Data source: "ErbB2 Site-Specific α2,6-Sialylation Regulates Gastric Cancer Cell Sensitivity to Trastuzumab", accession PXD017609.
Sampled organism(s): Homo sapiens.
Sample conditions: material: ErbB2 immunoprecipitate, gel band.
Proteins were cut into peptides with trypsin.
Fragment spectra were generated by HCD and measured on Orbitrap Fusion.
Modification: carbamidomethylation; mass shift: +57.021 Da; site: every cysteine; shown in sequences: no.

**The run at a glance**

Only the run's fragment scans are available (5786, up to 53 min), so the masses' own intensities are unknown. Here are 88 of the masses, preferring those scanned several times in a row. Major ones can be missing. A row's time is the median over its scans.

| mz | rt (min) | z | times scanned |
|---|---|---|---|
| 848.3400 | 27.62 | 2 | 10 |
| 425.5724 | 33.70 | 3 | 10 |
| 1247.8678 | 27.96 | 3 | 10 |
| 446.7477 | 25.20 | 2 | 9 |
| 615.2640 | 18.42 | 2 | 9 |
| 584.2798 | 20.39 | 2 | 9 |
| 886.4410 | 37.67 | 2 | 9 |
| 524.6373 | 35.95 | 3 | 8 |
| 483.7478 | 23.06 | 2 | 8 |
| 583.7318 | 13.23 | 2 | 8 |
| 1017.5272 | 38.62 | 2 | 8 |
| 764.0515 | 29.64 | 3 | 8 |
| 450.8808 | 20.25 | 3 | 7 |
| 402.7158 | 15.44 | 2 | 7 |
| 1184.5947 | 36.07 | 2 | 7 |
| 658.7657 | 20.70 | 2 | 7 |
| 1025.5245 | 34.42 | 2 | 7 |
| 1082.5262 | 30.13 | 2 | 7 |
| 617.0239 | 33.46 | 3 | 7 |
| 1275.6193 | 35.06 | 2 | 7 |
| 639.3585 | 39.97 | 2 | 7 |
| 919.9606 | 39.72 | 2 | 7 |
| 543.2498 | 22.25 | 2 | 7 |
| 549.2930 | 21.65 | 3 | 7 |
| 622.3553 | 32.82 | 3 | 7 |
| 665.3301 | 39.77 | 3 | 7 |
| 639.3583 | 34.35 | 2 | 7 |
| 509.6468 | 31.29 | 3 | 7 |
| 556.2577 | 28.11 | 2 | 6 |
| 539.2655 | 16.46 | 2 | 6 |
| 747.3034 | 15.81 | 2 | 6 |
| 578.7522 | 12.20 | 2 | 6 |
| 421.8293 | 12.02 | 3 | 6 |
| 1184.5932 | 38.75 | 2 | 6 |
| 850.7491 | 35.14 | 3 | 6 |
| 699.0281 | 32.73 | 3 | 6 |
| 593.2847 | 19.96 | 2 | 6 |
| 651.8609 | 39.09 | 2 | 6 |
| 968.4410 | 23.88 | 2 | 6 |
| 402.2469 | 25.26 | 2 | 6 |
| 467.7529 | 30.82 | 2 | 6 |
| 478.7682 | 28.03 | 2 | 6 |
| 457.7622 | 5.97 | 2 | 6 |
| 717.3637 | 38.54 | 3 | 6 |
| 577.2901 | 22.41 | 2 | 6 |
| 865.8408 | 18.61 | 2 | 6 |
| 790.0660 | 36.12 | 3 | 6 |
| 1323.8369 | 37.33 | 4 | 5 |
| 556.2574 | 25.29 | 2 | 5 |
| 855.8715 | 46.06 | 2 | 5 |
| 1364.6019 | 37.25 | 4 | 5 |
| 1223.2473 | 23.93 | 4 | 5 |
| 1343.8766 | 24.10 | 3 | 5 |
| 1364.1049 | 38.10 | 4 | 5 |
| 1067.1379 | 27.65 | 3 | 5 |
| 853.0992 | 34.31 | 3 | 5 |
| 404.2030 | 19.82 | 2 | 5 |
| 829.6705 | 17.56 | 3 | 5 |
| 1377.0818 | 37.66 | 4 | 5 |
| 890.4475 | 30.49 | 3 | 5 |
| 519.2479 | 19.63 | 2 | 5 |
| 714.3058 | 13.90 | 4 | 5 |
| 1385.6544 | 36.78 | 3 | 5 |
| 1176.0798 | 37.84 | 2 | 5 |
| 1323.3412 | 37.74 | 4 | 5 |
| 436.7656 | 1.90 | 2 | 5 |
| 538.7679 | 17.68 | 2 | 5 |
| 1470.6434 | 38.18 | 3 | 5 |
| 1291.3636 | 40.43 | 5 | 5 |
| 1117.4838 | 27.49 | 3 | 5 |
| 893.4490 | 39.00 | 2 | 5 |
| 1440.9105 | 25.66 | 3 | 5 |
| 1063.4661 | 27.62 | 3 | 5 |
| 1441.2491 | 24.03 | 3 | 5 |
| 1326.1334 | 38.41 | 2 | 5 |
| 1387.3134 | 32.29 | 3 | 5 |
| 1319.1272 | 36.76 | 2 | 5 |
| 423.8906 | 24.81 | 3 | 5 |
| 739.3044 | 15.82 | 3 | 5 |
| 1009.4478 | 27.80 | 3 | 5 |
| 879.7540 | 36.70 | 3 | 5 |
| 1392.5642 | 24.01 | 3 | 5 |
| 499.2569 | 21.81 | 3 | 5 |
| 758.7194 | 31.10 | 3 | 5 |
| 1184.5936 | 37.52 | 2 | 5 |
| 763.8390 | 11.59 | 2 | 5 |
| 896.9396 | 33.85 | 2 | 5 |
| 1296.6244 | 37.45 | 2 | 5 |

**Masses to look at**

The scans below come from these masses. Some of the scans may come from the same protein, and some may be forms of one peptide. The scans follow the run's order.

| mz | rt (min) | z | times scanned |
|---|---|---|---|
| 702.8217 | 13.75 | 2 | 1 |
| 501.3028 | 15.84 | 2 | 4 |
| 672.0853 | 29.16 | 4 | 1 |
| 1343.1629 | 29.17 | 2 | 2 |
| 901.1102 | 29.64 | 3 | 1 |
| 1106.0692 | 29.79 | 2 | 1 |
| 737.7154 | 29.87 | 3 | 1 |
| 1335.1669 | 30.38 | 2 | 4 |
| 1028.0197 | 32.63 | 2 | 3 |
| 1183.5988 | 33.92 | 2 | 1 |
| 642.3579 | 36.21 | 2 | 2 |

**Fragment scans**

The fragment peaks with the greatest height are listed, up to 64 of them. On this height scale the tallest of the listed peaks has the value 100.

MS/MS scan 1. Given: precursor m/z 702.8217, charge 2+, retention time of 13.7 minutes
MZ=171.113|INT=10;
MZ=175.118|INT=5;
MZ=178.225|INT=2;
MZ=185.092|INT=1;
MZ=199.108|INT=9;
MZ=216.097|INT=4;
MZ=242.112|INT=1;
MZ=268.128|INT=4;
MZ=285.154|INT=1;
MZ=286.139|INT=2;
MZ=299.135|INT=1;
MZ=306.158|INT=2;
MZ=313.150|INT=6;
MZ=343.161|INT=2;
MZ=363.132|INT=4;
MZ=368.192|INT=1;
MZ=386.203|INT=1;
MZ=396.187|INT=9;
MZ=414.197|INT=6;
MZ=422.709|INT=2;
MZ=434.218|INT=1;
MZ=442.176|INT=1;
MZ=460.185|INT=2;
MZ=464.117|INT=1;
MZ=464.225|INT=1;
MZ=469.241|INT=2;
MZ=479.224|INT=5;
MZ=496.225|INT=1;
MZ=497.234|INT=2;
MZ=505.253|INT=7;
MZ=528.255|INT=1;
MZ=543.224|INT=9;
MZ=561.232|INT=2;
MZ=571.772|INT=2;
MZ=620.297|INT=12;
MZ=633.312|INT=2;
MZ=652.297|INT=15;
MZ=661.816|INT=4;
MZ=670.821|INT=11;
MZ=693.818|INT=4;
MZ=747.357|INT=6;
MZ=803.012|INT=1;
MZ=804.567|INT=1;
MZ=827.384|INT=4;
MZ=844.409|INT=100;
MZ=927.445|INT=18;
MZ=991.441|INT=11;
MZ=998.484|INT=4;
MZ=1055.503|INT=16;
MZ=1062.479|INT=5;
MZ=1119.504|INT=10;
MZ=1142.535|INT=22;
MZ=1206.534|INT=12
Identified fragments: 171.11 a2, 175.12 y1, 185.09 int PS, 199.11 b2, 216.10 int SGA, 242.11 int PSG, 268.13 b3-H2O, 286.14 b3, 306.16 y2, 313.15 int PSGA, 343.16 b4, 363.13 int SGAM(ox), 386.20 a5, 396.19 b5-H2O, 414.20 b5, 422.71 y7^2, 434.22 y3, 460.19 int PSGAM(ox), 464.23 y8-CH4SO^2, 496.23 y8^2, 497.23 b6-CH4SO, 505.25 y4, 543.22 b6-H2O, 561.23 b6, 620.30 y12-CH4SO^2, 633.31 y5, 652.30 y12^2, 670.82 parent-CH4SO^2, 693.82 parent-H2O^2, 747.36 y6, 827.38 y7-NH3, 844.41 y7, 927.45 y8-CH4SO, 991.44 y8, 998.48 y9-CH4SO, 1055.50 y10-CH4SO, 1062.48 y9, 1119.50 y10, 1142.54 y11-CH4SO, 1206.53 y11
Call: TPSGAM(ox)PNQAQMR
Reliability: almost certain
Other possibilities: none
From: Receptor tyrosine-protein kinase erbB-2 (ERBB2, P04626)

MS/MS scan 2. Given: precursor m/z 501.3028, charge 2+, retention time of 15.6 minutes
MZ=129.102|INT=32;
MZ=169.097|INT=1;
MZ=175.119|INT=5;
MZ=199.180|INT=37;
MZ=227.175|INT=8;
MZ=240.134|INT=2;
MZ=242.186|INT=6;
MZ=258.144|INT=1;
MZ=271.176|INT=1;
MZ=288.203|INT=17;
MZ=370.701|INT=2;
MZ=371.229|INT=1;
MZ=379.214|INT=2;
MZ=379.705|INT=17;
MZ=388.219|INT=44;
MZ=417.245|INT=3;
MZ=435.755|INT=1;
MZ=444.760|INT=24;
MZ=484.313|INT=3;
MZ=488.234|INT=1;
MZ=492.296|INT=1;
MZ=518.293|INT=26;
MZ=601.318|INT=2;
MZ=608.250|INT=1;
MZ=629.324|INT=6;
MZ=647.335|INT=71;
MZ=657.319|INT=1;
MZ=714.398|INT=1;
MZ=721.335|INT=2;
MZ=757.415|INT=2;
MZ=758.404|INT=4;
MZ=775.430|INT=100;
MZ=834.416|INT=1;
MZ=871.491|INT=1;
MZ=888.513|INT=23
Identified fragments: 175.12 y1, 199.18 a2, 227.18 b2, 240.13 int KE-H2O, 242.19 int LK, 258.14 int KE, 271.18 y2-NH3, 288.20 y2, 371.23 int LKE, 379.21 y6-H2O^2, 379.71 y6-NH3^2, 388.22 y6^2, 417.25 y3, 435.76 y7-H2O^2, 444.76 y7^2, 484.31 b4, 488.23 int KETE, 492.30 parent-H2O^2, 518.29 y4, 629.32 y5-H2O, 647.34 y5, 714.40 b6, 757.42 y6-H2O, 758.40 y6-NH3, 775.43 y6, 871.49 y7-NH3, 888.51 y7
Call: ILKETELR
Reliability: almost certain
Other possibilities: none
From: Receptor tyrosine-protein kinase erbB-2 (ERBB2, P04626)

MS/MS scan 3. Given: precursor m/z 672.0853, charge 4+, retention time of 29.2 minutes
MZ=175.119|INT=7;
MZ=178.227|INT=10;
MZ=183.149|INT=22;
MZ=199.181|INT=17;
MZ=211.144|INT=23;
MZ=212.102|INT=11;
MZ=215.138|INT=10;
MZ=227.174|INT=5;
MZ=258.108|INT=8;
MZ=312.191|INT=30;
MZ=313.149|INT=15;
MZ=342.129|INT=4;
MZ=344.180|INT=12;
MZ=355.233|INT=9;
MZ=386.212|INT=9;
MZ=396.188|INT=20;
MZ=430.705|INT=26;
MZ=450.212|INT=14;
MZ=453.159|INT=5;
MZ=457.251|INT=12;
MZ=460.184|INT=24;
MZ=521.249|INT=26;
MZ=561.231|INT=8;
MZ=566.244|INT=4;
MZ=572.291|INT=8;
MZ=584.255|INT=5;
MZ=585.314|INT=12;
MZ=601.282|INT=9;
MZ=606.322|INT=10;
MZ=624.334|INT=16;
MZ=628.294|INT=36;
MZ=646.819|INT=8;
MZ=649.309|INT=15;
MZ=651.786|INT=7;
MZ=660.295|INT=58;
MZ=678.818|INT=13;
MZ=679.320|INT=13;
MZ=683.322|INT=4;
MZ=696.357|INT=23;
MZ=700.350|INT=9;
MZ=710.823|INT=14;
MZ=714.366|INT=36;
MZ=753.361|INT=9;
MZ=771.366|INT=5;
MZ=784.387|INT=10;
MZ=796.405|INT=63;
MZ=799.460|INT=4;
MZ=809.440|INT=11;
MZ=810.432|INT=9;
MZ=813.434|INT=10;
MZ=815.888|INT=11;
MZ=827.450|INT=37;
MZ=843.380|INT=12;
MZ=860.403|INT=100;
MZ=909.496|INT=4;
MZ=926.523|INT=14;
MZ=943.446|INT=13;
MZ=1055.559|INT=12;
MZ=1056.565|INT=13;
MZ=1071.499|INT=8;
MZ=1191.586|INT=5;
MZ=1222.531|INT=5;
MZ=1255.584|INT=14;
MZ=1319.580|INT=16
Identified fragments: 175.12 y1, 183.15 int PL-CO, 199.18 a2, 211.14 int PL, 212.10 int PN, 215.14 int LT, 227.17 b2, 258.11 int QE, 312.19 int PLT, 313.15 int PSGA, 344.18 int TEL, 355.23 b3, 386.21 y3-CH4SO, 430.71 y7^2, 450.21 y3, 457.25 y4-CH4SO, 460.18 int PSGAM(ox), 521.25 y4, 628.29 y12-CH4SO^2, 649.31 y5, 651.79 y12-NH3^2, 660.30 y12^2, 678.82 y13-CH4SO^2, 679.32 y13-CH4SO^2 M+1, 696.36 b6-H2O, 710.82 y13^2, 714.37 b6, 796.41 y7-CH4SO, 799.46 a7, 809.44 b7-H2O, 815.89 y15^2, 827.45 b7, 843.38 y7-NH3, 860.40 y7, 909.50 b8-NH3, 926.52 b8, 943.45 y8-CH4SO, 1055.56 b9, 1056.57 b9 M+1, 1071.50 y10-CH4SO, 1222.53 y11, 1255.58 y12-CH4SO, 1319.58 y12
Call: LLQETELVEPLTPSGAM(ox)PNQAQM(ox)R
Reliability: almost certain
Other possibilities: none
From: Receptor tyrosine-protein kinase erbB-2 (ERBB2, P04626)

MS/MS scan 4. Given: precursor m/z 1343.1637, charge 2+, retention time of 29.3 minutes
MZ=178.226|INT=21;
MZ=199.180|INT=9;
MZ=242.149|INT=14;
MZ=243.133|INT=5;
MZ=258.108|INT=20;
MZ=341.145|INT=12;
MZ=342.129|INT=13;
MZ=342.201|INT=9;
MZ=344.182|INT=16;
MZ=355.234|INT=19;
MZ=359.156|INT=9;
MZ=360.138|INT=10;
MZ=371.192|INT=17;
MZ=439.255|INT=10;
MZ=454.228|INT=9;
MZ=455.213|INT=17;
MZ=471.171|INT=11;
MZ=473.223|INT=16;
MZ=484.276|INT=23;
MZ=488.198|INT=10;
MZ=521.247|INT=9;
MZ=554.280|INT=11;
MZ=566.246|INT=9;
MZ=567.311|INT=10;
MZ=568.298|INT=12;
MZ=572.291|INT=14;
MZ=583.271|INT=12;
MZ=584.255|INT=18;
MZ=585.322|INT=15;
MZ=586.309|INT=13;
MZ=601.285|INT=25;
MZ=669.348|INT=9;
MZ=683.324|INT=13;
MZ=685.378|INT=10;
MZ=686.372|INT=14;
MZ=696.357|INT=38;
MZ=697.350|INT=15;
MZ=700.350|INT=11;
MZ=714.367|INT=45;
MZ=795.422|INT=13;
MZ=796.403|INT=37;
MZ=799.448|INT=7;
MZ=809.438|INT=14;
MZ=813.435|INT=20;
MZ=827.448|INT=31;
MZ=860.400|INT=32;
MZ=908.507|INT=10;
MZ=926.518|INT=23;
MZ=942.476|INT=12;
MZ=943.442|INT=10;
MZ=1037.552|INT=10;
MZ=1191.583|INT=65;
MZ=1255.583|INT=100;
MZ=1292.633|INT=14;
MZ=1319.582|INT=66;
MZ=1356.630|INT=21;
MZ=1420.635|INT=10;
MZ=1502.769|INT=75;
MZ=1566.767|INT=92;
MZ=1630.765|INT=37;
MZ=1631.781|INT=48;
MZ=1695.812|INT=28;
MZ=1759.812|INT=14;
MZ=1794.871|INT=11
The same neutral mass as scan 3, in a different charge state and at about the same time. Shared peaks include scan 3's b3, b6, b7, b8, y4, y7 and y12.
Identified fragments: 199.18 a2, 341.15 int QET-H2O, 342.13 int ETE-H2O, 342.20 int ELV, 344.18 int TEL, 355.23 b3, 359.16 int QET, 360.14 int ETE, 371.19 int LQE, 439.26 int LVEP, 473.22 int ETEL, 484.28 b4, 488.20 int QETE, 521.25 y4, 567.31 b5-H2O, 568.30 b5-NH3, 585.32 b5, 686.37 a6, 696.36 b6-H2O, 714.37 b6, 796.40 y7-CH4SO, 809.44 b7-H2O, 827.45 b7, 860.40 y7, 908.51 b8-H2O, 926.52 b8, 943.44 y8-CH4SO, 1037.55 b9-H2O, 1255.58 y12-CH4SO, 1319.58 y12, 1356.63 y13-CH4SO, 1420.64 y13, 1566.77 y15-CH4SO, 1630.77 y15, 1631.78 y15 M+1, 1695.81 y16-CH4SO, 1759.81 y16, 1794.87 y17-CH4SO
Call: LLQETELVEPLTPSGAM(ox)PNQAQM(ox)R
Reliability: highly likely
Other possibilities: none
From: Receptor tyrosine-protein kinase erbB-2 (ERBB2, P04626)

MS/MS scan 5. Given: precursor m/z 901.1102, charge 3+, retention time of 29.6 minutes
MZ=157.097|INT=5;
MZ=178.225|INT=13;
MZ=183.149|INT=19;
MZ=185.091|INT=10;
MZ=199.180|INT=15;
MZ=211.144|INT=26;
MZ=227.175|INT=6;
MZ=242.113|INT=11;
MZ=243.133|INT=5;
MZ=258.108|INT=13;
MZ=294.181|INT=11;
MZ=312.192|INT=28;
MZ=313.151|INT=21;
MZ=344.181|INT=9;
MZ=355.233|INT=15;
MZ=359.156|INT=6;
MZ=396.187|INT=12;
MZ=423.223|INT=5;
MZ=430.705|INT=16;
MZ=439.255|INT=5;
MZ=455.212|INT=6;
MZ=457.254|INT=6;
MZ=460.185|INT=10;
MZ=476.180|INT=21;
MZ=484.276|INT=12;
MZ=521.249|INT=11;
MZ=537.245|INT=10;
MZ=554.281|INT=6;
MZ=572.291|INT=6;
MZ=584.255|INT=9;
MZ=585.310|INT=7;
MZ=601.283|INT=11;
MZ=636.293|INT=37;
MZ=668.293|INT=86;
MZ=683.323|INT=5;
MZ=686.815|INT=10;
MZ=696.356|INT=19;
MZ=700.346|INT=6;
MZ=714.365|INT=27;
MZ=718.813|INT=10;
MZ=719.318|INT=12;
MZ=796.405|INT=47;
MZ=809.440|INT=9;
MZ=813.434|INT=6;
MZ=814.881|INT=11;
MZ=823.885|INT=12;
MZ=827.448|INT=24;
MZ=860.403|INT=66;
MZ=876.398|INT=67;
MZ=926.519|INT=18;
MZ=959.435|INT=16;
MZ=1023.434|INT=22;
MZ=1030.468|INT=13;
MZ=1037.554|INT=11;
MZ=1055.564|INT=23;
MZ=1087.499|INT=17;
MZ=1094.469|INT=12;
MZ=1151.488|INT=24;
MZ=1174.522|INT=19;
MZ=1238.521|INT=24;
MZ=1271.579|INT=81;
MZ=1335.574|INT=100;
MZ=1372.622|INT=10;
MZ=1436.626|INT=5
Compared with scan 4, the neutral mass is about 16.00 Da heavier. Shared peaks include scan 4's b3, b4, b6, b7, b8, y4 and y7. Shifted by that mass: that scan's y12 to 1335.57, y13 to 1436.63.
Identified fragments: 157.10 int PS-CO, 183.15 int PL-CO, 185.09 int PS, 199.18 a2, 211.14 int PL, 227.18 b2, 242.11 int PSG, 243.13 int EL, 258.11 int QE, 294.18 int PLT-H2O, 312.19 int PLT, 313.15 int PSGA, 344.18 int TEL, 355.23 b3, 359.16 int QET, 430.71 y7^2, 439.26 int LVEP, 457.25 y4-CH4SO, 476.18 int PSGAM(diox), 484.28 b4, 521.25 y4, 585.31 y5-CH4SO, 636.29 y12-CH4SO^2, 668.29 y12^2, 686.82 y13-CH4SO^2, 696.36 b6-H2O, 714.37 b6, 718.81 y13^2, 719.32 y13^2 M+1, 796.41 y7-CH4SO, 809.44 b7-H2O, 814.88 y15-H2O^2, 823.89 y15^2, 827.45 b7, 860.40 y7, 926.52 b8, 959.44 y8-CH4SO, 1023.43 y8, 1030.47 y9-CH4SO, 1037.55 b9-H2O, 1055.56 b9, 1087.50 y10-CH4SO, 1094.47 y9, 1151.49 y10, 1174.52 y11-CH4SO, 1238.52 y11, 1271.58 y12-CH4SO, 1335.57 y12, 1372.62 y13-CH4SO, 1436.63 y13
Call: LLQETELVEPLTPSGAM(diox)PNQAQM(ox)R
Reliability: highly likely
Other possibilities: none
From: Receptor tyrosine-protein kinase erbB-2 (ERBB2, P04626)

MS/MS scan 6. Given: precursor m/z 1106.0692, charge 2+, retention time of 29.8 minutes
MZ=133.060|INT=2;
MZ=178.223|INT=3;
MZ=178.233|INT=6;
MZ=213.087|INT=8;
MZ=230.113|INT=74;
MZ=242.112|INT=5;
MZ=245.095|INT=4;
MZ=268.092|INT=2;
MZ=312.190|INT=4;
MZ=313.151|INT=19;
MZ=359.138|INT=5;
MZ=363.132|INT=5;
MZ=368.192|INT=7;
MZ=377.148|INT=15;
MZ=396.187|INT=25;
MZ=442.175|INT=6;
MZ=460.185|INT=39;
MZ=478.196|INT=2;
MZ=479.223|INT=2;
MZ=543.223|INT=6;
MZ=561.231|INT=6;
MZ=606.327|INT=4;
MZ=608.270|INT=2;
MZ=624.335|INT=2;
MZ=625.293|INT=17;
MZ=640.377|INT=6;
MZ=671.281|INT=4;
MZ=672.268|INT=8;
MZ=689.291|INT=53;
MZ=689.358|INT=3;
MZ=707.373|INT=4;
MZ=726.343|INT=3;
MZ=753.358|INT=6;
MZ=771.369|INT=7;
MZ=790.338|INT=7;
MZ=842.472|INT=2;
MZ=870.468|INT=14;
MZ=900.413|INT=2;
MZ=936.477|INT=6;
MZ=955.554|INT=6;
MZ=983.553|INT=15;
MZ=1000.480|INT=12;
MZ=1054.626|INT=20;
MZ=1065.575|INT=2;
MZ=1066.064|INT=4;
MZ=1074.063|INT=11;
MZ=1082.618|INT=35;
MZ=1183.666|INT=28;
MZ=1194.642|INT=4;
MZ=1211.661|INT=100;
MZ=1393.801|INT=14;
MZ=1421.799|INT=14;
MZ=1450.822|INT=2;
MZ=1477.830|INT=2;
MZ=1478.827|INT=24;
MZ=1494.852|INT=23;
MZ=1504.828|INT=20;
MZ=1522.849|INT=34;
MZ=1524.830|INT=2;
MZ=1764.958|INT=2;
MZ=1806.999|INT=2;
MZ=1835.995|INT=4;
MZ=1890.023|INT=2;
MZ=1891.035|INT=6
Identified fragments: 133.06 y1, 213.09 y2-NH3, 230.11 y2, 242.11 int PSG, 245.10 int M(ox)P, 312.19 int PLT, 313.15 y3-CH4SO, 359.14 y3-H2O, 363.13 int SGAM(ox), 377.15 y3, 460.19 int PSGAM(ox), 625.29 y7-CH4SO, 640.38 b5, 671.28 y7-H2O, 672.27 y7-NH3, 689.29 y7, 726.34 y8-CH4SO, 790.34 y8, 842.47 a7, 870.47 b7, 936.48 y10-CH4SO, 955.55 a8, 983.55 b8, 1000.48 y10, 1054.63 a9, 1074.06 parent-CH4SO^2, 1082.62 b9, 1183.67 a10, 1194.64 b10-NH3, 1211.66 b10, 1393.80 a12, 1421.80 b12, 1494.85 a13, 1504.83 b13-H2O, 1522.85 b13
Call: RLLQETELVEPLTPSGAM(ox)PN
Reliability: almost certain
Other possibilities: none
From: Receptor tyrosine-protein kinase erbB-2 (ERBB2, P04626)

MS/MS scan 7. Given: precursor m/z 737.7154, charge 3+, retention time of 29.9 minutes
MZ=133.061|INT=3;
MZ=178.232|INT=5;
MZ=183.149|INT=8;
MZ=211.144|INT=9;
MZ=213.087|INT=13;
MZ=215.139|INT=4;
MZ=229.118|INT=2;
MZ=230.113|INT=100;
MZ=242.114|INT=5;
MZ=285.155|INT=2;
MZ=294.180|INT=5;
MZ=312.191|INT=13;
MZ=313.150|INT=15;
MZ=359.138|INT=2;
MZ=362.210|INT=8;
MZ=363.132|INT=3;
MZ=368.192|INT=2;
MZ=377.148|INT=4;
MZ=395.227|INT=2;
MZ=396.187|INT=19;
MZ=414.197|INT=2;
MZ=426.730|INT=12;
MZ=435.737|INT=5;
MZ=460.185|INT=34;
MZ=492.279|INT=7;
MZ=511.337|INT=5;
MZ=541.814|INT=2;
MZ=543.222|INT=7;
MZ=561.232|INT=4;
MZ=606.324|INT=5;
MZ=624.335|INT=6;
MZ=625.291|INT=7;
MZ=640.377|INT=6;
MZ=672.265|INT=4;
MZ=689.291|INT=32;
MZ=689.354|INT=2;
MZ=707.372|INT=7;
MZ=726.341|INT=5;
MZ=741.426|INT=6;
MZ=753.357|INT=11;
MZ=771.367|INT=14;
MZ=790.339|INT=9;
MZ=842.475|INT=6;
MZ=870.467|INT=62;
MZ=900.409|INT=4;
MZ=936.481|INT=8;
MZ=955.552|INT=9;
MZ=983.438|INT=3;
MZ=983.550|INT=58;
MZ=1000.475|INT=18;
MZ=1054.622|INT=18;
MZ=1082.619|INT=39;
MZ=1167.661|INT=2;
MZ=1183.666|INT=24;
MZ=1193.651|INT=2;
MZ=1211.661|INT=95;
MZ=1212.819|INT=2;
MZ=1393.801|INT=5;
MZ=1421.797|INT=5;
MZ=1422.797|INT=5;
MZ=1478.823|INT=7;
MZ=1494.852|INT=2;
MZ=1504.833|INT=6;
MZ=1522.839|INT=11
Same neutral mass as scan 6, at another charge and at about the same time. Shared peaks include that scan's b12, b13, y1, y2, y3, y7, y8 and y10.
Identified fragments: 133.06 y1, 183.15 int PL-CO, 211.14 int PL, 213.09 y2-NH3, 215.14 int LT, 229.12 int VE, 230.11 y2, 242.11 int PSG, 294.18 int PLT-H2O, 312.19 int PLT, 313.15 y3-CH4SO, 359.14 y3-H2O, 362.21 b6-H2O^2, 363.13 int SGAM(ox), 377.15 y3, 426.73 b7-H2O^2, 435.74 b7^2, 460.19 int PSGAM(ox), 492.28 b8^2, 511.34 b4, 541.81 b9^2, 625.29 y7-CH4SO, 640.38 b5, 672.27 y7-NH3, 689.29 y7, 726.34 y8-CH4SO, 741.43 b6, 790.34 y8, 842.48 a7, 870.47 b7, 936.48 y10-CH4SO, 955.55 a8, 983.55 b8, 1000.48 y10, 1054.62 a9, 1082.62 b9, 1183.67 a10, 1193.65 b10-H2O, 1211.66 b10, 1393.80 a12, 1421.80 b12, 1422.80 b12 M+1, 1494.85 a13, 1504.83 b13-H2O, 1522.84 b13
Call: RLLQETELVEPLTPSGAM(ox)PN
Reliability: almost certain
Other possibilities: none
From: Receptor tyrosine-protein kinase erbB-2 (ERBB2, P04626)

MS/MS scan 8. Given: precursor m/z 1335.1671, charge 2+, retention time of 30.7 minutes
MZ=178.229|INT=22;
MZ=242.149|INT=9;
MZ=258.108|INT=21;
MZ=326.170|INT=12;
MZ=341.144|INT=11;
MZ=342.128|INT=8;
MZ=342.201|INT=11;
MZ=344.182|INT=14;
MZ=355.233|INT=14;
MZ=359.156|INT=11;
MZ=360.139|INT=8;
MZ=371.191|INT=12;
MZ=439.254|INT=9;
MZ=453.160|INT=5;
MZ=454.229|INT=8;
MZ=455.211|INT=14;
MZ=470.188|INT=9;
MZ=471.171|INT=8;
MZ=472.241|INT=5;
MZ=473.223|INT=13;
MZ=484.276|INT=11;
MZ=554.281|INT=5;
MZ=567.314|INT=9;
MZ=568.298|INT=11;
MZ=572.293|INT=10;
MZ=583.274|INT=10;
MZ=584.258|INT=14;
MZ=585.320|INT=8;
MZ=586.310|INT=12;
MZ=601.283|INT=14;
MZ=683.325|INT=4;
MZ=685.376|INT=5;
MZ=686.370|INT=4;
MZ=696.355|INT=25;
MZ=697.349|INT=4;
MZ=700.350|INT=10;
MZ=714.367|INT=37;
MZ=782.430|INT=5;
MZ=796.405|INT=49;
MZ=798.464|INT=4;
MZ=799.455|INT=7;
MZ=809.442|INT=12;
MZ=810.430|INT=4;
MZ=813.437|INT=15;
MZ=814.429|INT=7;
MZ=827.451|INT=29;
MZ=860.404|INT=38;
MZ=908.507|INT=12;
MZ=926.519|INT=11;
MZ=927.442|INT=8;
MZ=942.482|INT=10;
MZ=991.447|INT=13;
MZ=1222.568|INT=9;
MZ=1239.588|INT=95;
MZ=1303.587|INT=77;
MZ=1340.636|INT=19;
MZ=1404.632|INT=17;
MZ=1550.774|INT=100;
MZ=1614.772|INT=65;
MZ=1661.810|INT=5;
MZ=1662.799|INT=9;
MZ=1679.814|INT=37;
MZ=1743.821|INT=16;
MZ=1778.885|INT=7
Relative to scan 3, this peptide measures about 15.99 Da lighter. Recurring here: that scan's b3, b6, b7, b8 and y7. Shifted by that mass: scan 3's y12 to 1303.59.
Identified fragments: 326.17 int VEP, 341.14 int QET-H2O, 342.13 int ETE-H2O, 342.20 int ELV, 344.18 int TEL, 355.23 b3, 359.16 int QET, 360.14 int ETE, 371.19 int LQE, 439.25 int LVEP, 472.24 int LQET, 473.22 int ETEL, 484.28 b4, 567.31 b5-H2O, 568.30 b5-NH3, 585.32 b5, 686.37 a6, 696.36 b6-H2O, 714.37 b6, 796.41 y7-CH4SO, 799.46 a7, 809.44 b7-H2O, 810.43 b7-NH3, 827.45 b7, 860.40 y7, 908.51 b8-H2O, 926.52 b8, 927.44 y8-CH4SO, 991.45 y8, 1239.59 y12-CH4SO, 1303.59 y12, 1340.64 y13-CH4SO, 1404.63 y13, 1550.77 y15-CH4SO, 1614.77 y15, 1679.81 y16-CH4SO, 1743.82 y16, 1778.89 y17-CH4SO
Call: LLQETELVEPLTPSGAMPNQAQM(ox)R
Reliability: highly likely
Other possibilities: none
From: Receptor tyrosine-protein kinase erbB-2 (ERBB2, P04626)

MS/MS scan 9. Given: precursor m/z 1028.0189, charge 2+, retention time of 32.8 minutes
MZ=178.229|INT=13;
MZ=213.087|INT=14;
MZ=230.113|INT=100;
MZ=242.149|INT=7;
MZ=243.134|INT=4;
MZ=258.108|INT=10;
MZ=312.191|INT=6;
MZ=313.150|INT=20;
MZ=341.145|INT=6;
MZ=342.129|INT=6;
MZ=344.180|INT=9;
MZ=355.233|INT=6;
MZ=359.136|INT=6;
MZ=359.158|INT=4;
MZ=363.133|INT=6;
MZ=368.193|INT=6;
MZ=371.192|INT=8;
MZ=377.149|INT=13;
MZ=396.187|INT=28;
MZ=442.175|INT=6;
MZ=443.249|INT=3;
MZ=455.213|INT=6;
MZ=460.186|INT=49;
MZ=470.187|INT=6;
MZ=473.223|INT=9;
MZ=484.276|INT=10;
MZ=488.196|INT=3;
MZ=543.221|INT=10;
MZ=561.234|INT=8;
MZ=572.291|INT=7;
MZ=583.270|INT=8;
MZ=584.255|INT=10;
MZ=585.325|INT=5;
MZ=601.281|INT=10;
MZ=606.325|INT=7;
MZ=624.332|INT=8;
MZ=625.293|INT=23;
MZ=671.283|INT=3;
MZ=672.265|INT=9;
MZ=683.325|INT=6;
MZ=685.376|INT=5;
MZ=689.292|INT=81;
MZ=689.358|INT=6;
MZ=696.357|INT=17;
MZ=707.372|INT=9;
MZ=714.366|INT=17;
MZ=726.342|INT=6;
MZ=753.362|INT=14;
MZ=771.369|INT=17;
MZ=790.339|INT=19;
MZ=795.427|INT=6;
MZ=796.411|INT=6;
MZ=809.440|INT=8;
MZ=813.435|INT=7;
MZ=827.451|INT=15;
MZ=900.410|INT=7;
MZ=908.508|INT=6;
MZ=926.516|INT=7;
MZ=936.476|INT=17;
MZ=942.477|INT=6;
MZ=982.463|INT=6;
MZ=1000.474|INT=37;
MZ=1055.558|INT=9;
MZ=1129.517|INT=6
Relative to scan 6, the neutral mass is about 156.10 Da lighter. Shared peaks include scan 6's y2, y3, y7, y8 and y10. Shifted by that mass: scan 6's b5 to 484.28 (b4 here), b7 to 714.37 (b6 here), b8 to 827.45 (b7 here), b9 to 926.52 (b8 here), b10 to 1055.56 (b9 here).
Identified fragments: 213.09 y2-NH3, 230.11 y2, 242.15 int LQ, 243.13 int EL, 258.11 int QE, 312.19 int PLT, 313.15 y3-CH4SO, 341.15 int QET-H2O, 344.18 int TEL, 355.23 b3, 359.14 y3-H2O, 359.16 int QET, 363.13 int SGAM(ox), 371.19 int LQE, 377.15 y3, 443.25 int TELV, 460.19 int PSGAM(ox), 473.22 int ETEL, 484.28 b4, 488.20 int QETE, 585.33 b5, 625.29 y7-CH4SO, 671.28 y7-H2O, 672.27 y7-NH3, 689.29 y7, 696.36 b6-H2O, 714.37 b6, 726.34 y8-CH4SO, 790.34 y8, 809.44 b7-H2O, 827.45 b7, 908.51 b8-H2O, 926.52 b8, 936.48 y10-CH4SO, 982.46 y10-H2O, 1000.47 y10, 1055.56 b9, 1129.52 y11
Call: LLQETELVEPLTPSGAM(ox)PN
Reliability: almost certain
Other possibilities: none
From: Receptor tyrosine-protein kinase erbB-2 (ERBB2, P04626)

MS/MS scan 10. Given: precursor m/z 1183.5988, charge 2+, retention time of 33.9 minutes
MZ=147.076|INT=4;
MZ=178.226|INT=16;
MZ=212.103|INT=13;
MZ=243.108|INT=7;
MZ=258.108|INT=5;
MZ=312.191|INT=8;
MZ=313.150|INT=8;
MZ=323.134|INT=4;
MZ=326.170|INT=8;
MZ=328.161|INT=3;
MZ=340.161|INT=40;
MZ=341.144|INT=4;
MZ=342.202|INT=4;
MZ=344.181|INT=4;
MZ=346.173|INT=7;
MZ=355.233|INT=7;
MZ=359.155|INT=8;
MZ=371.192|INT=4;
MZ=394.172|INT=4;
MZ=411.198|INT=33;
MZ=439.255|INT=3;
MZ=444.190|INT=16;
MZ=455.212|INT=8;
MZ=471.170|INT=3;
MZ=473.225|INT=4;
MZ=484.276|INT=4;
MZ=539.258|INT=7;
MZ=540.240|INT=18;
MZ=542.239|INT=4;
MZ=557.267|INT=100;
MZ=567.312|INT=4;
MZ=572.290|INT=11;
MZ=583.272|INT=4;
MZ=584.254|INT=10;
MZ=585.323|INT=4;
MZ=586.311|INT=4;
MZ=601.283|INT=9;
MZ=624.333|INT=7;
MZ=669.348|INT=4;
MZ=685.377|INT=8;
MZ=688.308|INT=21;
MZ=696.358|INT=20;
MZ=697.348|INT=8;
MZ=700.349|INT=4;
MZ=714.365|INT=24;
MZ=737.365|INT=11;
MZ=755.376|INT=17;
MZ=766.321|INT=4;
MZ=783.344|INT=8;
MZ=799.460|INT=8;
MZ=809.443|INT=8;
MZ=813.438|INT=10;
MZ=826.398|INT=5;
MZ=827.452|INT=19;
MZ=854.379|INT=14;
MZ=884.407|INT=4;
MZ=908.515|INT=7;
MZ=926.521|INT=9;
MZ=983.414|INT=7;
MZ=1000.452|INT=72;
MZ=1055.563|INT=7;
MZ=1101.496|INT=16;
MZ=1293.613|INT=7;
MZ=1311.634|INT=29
Compared with scan 8, the neutral mass is about 303.14 Da lighter. Recurring here: scan 8's b3, b4, b5, b6, b7 and b8. Moved by the same mass: that scan's y7 to 557.27 (y5 here), y8 to 688.31 (y6 here), y12 to 1000.45 (y10 here), y13 to 1101.50 (y11 here), y15 to 1311.63 (y13 here).
Identified fragments: 147.08 y1, 212.10 int PN, 243.11 int NQ, 258.11 int QE, 312.19 int PLT, 313.15 int PSGA, 326.17 int VEP, 328.16 y3-H2O, 340.16 int PNQ, 341.14 int QET-H2O, 342.20 int ELV, 344.18 int TEL, 346.17 y3, 355.23 b3, 359.16 int QET, 371.19 int LQE, 411.20 int PNQA, 439.26 int LVEP, 444.19 int PSGAM, 473.23 int ETEL, 484.28 b4, 540.24 y5-NH3, 557.27 y5, 567.31 b5-H2O, 585.32 b5, 688.31 y6, 696.36 b6-H2O, 697.35 b6-NH3, 714.37 b6, 799.46 a7, 809.44 b7-H2O, 827.45 b7, 908.52 b8-H2O, 926.52 b8, 983.41 y10-NH3, 1000.45 y10, 1055.56 b9, 1101.50 y11, 1293.61 y13-H2O, 1311.63 y13
Call: LLQETELVEPLTPSGAMPNQAQ
Reliability: almost certain
Other possibilities: none
From: Receptor tyrosine-protein kinase erbB-2 (ERBB2, P04626)

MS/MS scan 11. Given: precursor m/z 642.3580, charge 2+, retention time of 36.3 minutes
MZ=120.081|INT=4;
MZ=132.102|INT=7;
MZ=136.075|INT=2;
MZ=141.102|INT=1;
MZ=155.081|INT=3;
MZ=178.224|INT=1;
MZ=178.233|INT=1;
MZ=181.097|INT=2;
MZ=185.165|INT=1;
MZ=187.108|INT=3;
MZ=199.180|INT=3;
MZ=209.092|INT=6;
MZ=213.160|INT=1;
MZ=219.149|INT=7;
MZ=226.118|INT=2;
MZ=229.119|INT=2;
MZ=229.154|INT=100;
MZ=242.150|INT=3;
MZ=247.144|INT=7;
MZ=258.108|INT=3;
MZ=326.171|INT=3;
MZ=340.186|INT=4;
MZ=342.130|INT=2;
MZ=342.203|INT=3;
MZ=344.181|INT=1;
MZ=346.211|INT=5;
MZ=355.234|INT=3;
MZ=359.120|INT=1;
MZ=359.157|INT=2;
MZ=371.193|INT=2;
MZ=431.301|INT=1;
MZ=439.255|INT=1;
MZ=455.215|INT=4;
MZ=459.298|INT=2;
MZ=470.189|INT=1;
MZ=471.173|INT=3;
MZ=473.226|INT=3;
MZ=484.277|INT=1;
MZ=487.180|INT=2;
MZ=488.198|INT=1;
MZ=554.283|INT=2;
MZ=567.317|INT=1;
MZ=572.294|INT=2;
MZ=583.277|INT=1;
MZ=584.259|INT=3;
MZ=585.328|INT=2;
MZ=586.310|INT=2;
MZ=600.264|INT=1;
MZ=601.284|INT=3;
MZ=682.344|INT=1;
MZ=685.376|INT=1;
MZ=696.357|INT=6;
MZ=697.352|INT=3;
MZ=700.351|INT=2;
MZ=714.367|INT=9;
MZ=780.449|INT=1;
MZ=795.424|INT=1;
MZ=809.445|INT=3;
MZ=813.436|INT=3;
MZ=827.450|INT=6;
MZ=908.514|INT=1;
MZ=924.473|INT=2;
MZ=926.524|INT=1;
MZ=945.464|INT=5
Compared with scan 10, the neutral mass is about 1082.48 Da lighter. Recurring here: scan 10's b3, b4, b5, b6, b7 and b8. Moved by the same mass: that scan's y13 to 229.15 (y2 here).
Identified fragments: 132.10 y1, 185.17 int LV-CO, 199.18 a2, 213.16 int LV, 229.12 int VE, 229.15 y2, 242.15 int LQ, 258.11 int QE, 326.17 int VEP, 340.19 y3-H2O, 342.20 int ELV, 344.18 int TEL, 355.23 b3, 359.16 int QET, 371.19 int LQE, 439.26 y4-H2O, 473.23 int ETEL, 484.28 b4, 488.20 int QETE, 567.32 b5-H2O, 585.33 b5, 696.36 b6-H2O, 714.37 b6, 809.45 b7-H2O, 827.45 b7, 908.51 b8-H2O, 926.52 b8
Call: LLQETELVEPL
Reliability: almost certain
Other possibilities: none
From: Receptor tyrosine-protein kinase erbB-2 (ERBB2, P04626)

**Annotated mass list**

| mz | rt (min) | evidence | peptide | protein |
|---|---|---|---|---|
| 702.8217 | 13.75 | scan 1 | TPSGAM(ox)PNQAQMR | ERBB2 |
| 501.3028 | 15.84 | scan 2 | ILKETELR | ERBB2 |
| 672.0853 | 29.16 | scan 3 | LLQETELVEPLTPSGAM(ox)PNQAQM(ox)R | ERBB2 |
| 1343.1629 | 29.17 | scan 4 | LLQETELVEPLTPSGAM(ox)PNQAQM(ox)R | ERBB2 |
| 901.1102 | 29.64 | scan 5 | LLQETELVEPLTPSGAM(diox)PNQAQM(ox)R | ERBB2 |
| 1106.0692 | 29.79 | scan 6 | RLLQETELVEPLTPSGAM(ox)PN | ERBB2 |
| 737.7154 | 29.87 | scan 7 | RLLQETELVEPLTPSGAM(ox)PN | ERBB2 |
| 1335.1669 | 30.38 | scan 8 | LLQETELVEPLTPSGAMPNQAQM(ox)R | ERBB2 |
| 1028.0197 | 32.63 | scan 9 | LLQETELVEPLTPSGAM(ox)PN | ERBB2 |
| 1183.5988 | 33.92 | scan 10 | LLQETELVEPLTPSGAMPNQAQ | ERBB2 |
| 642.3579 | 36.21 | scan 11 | LLQETELVEPL | ERBB2 |

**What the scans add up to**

- Scans 1, 2, 3, 4, 5, 6, 7, 8, 9, 10 and 11: 7 peptides of Receptor tyrosine-protein kinase erbB-2 (ERBB2, P04626). These scans cover residues 689-721 of its 1255 residues.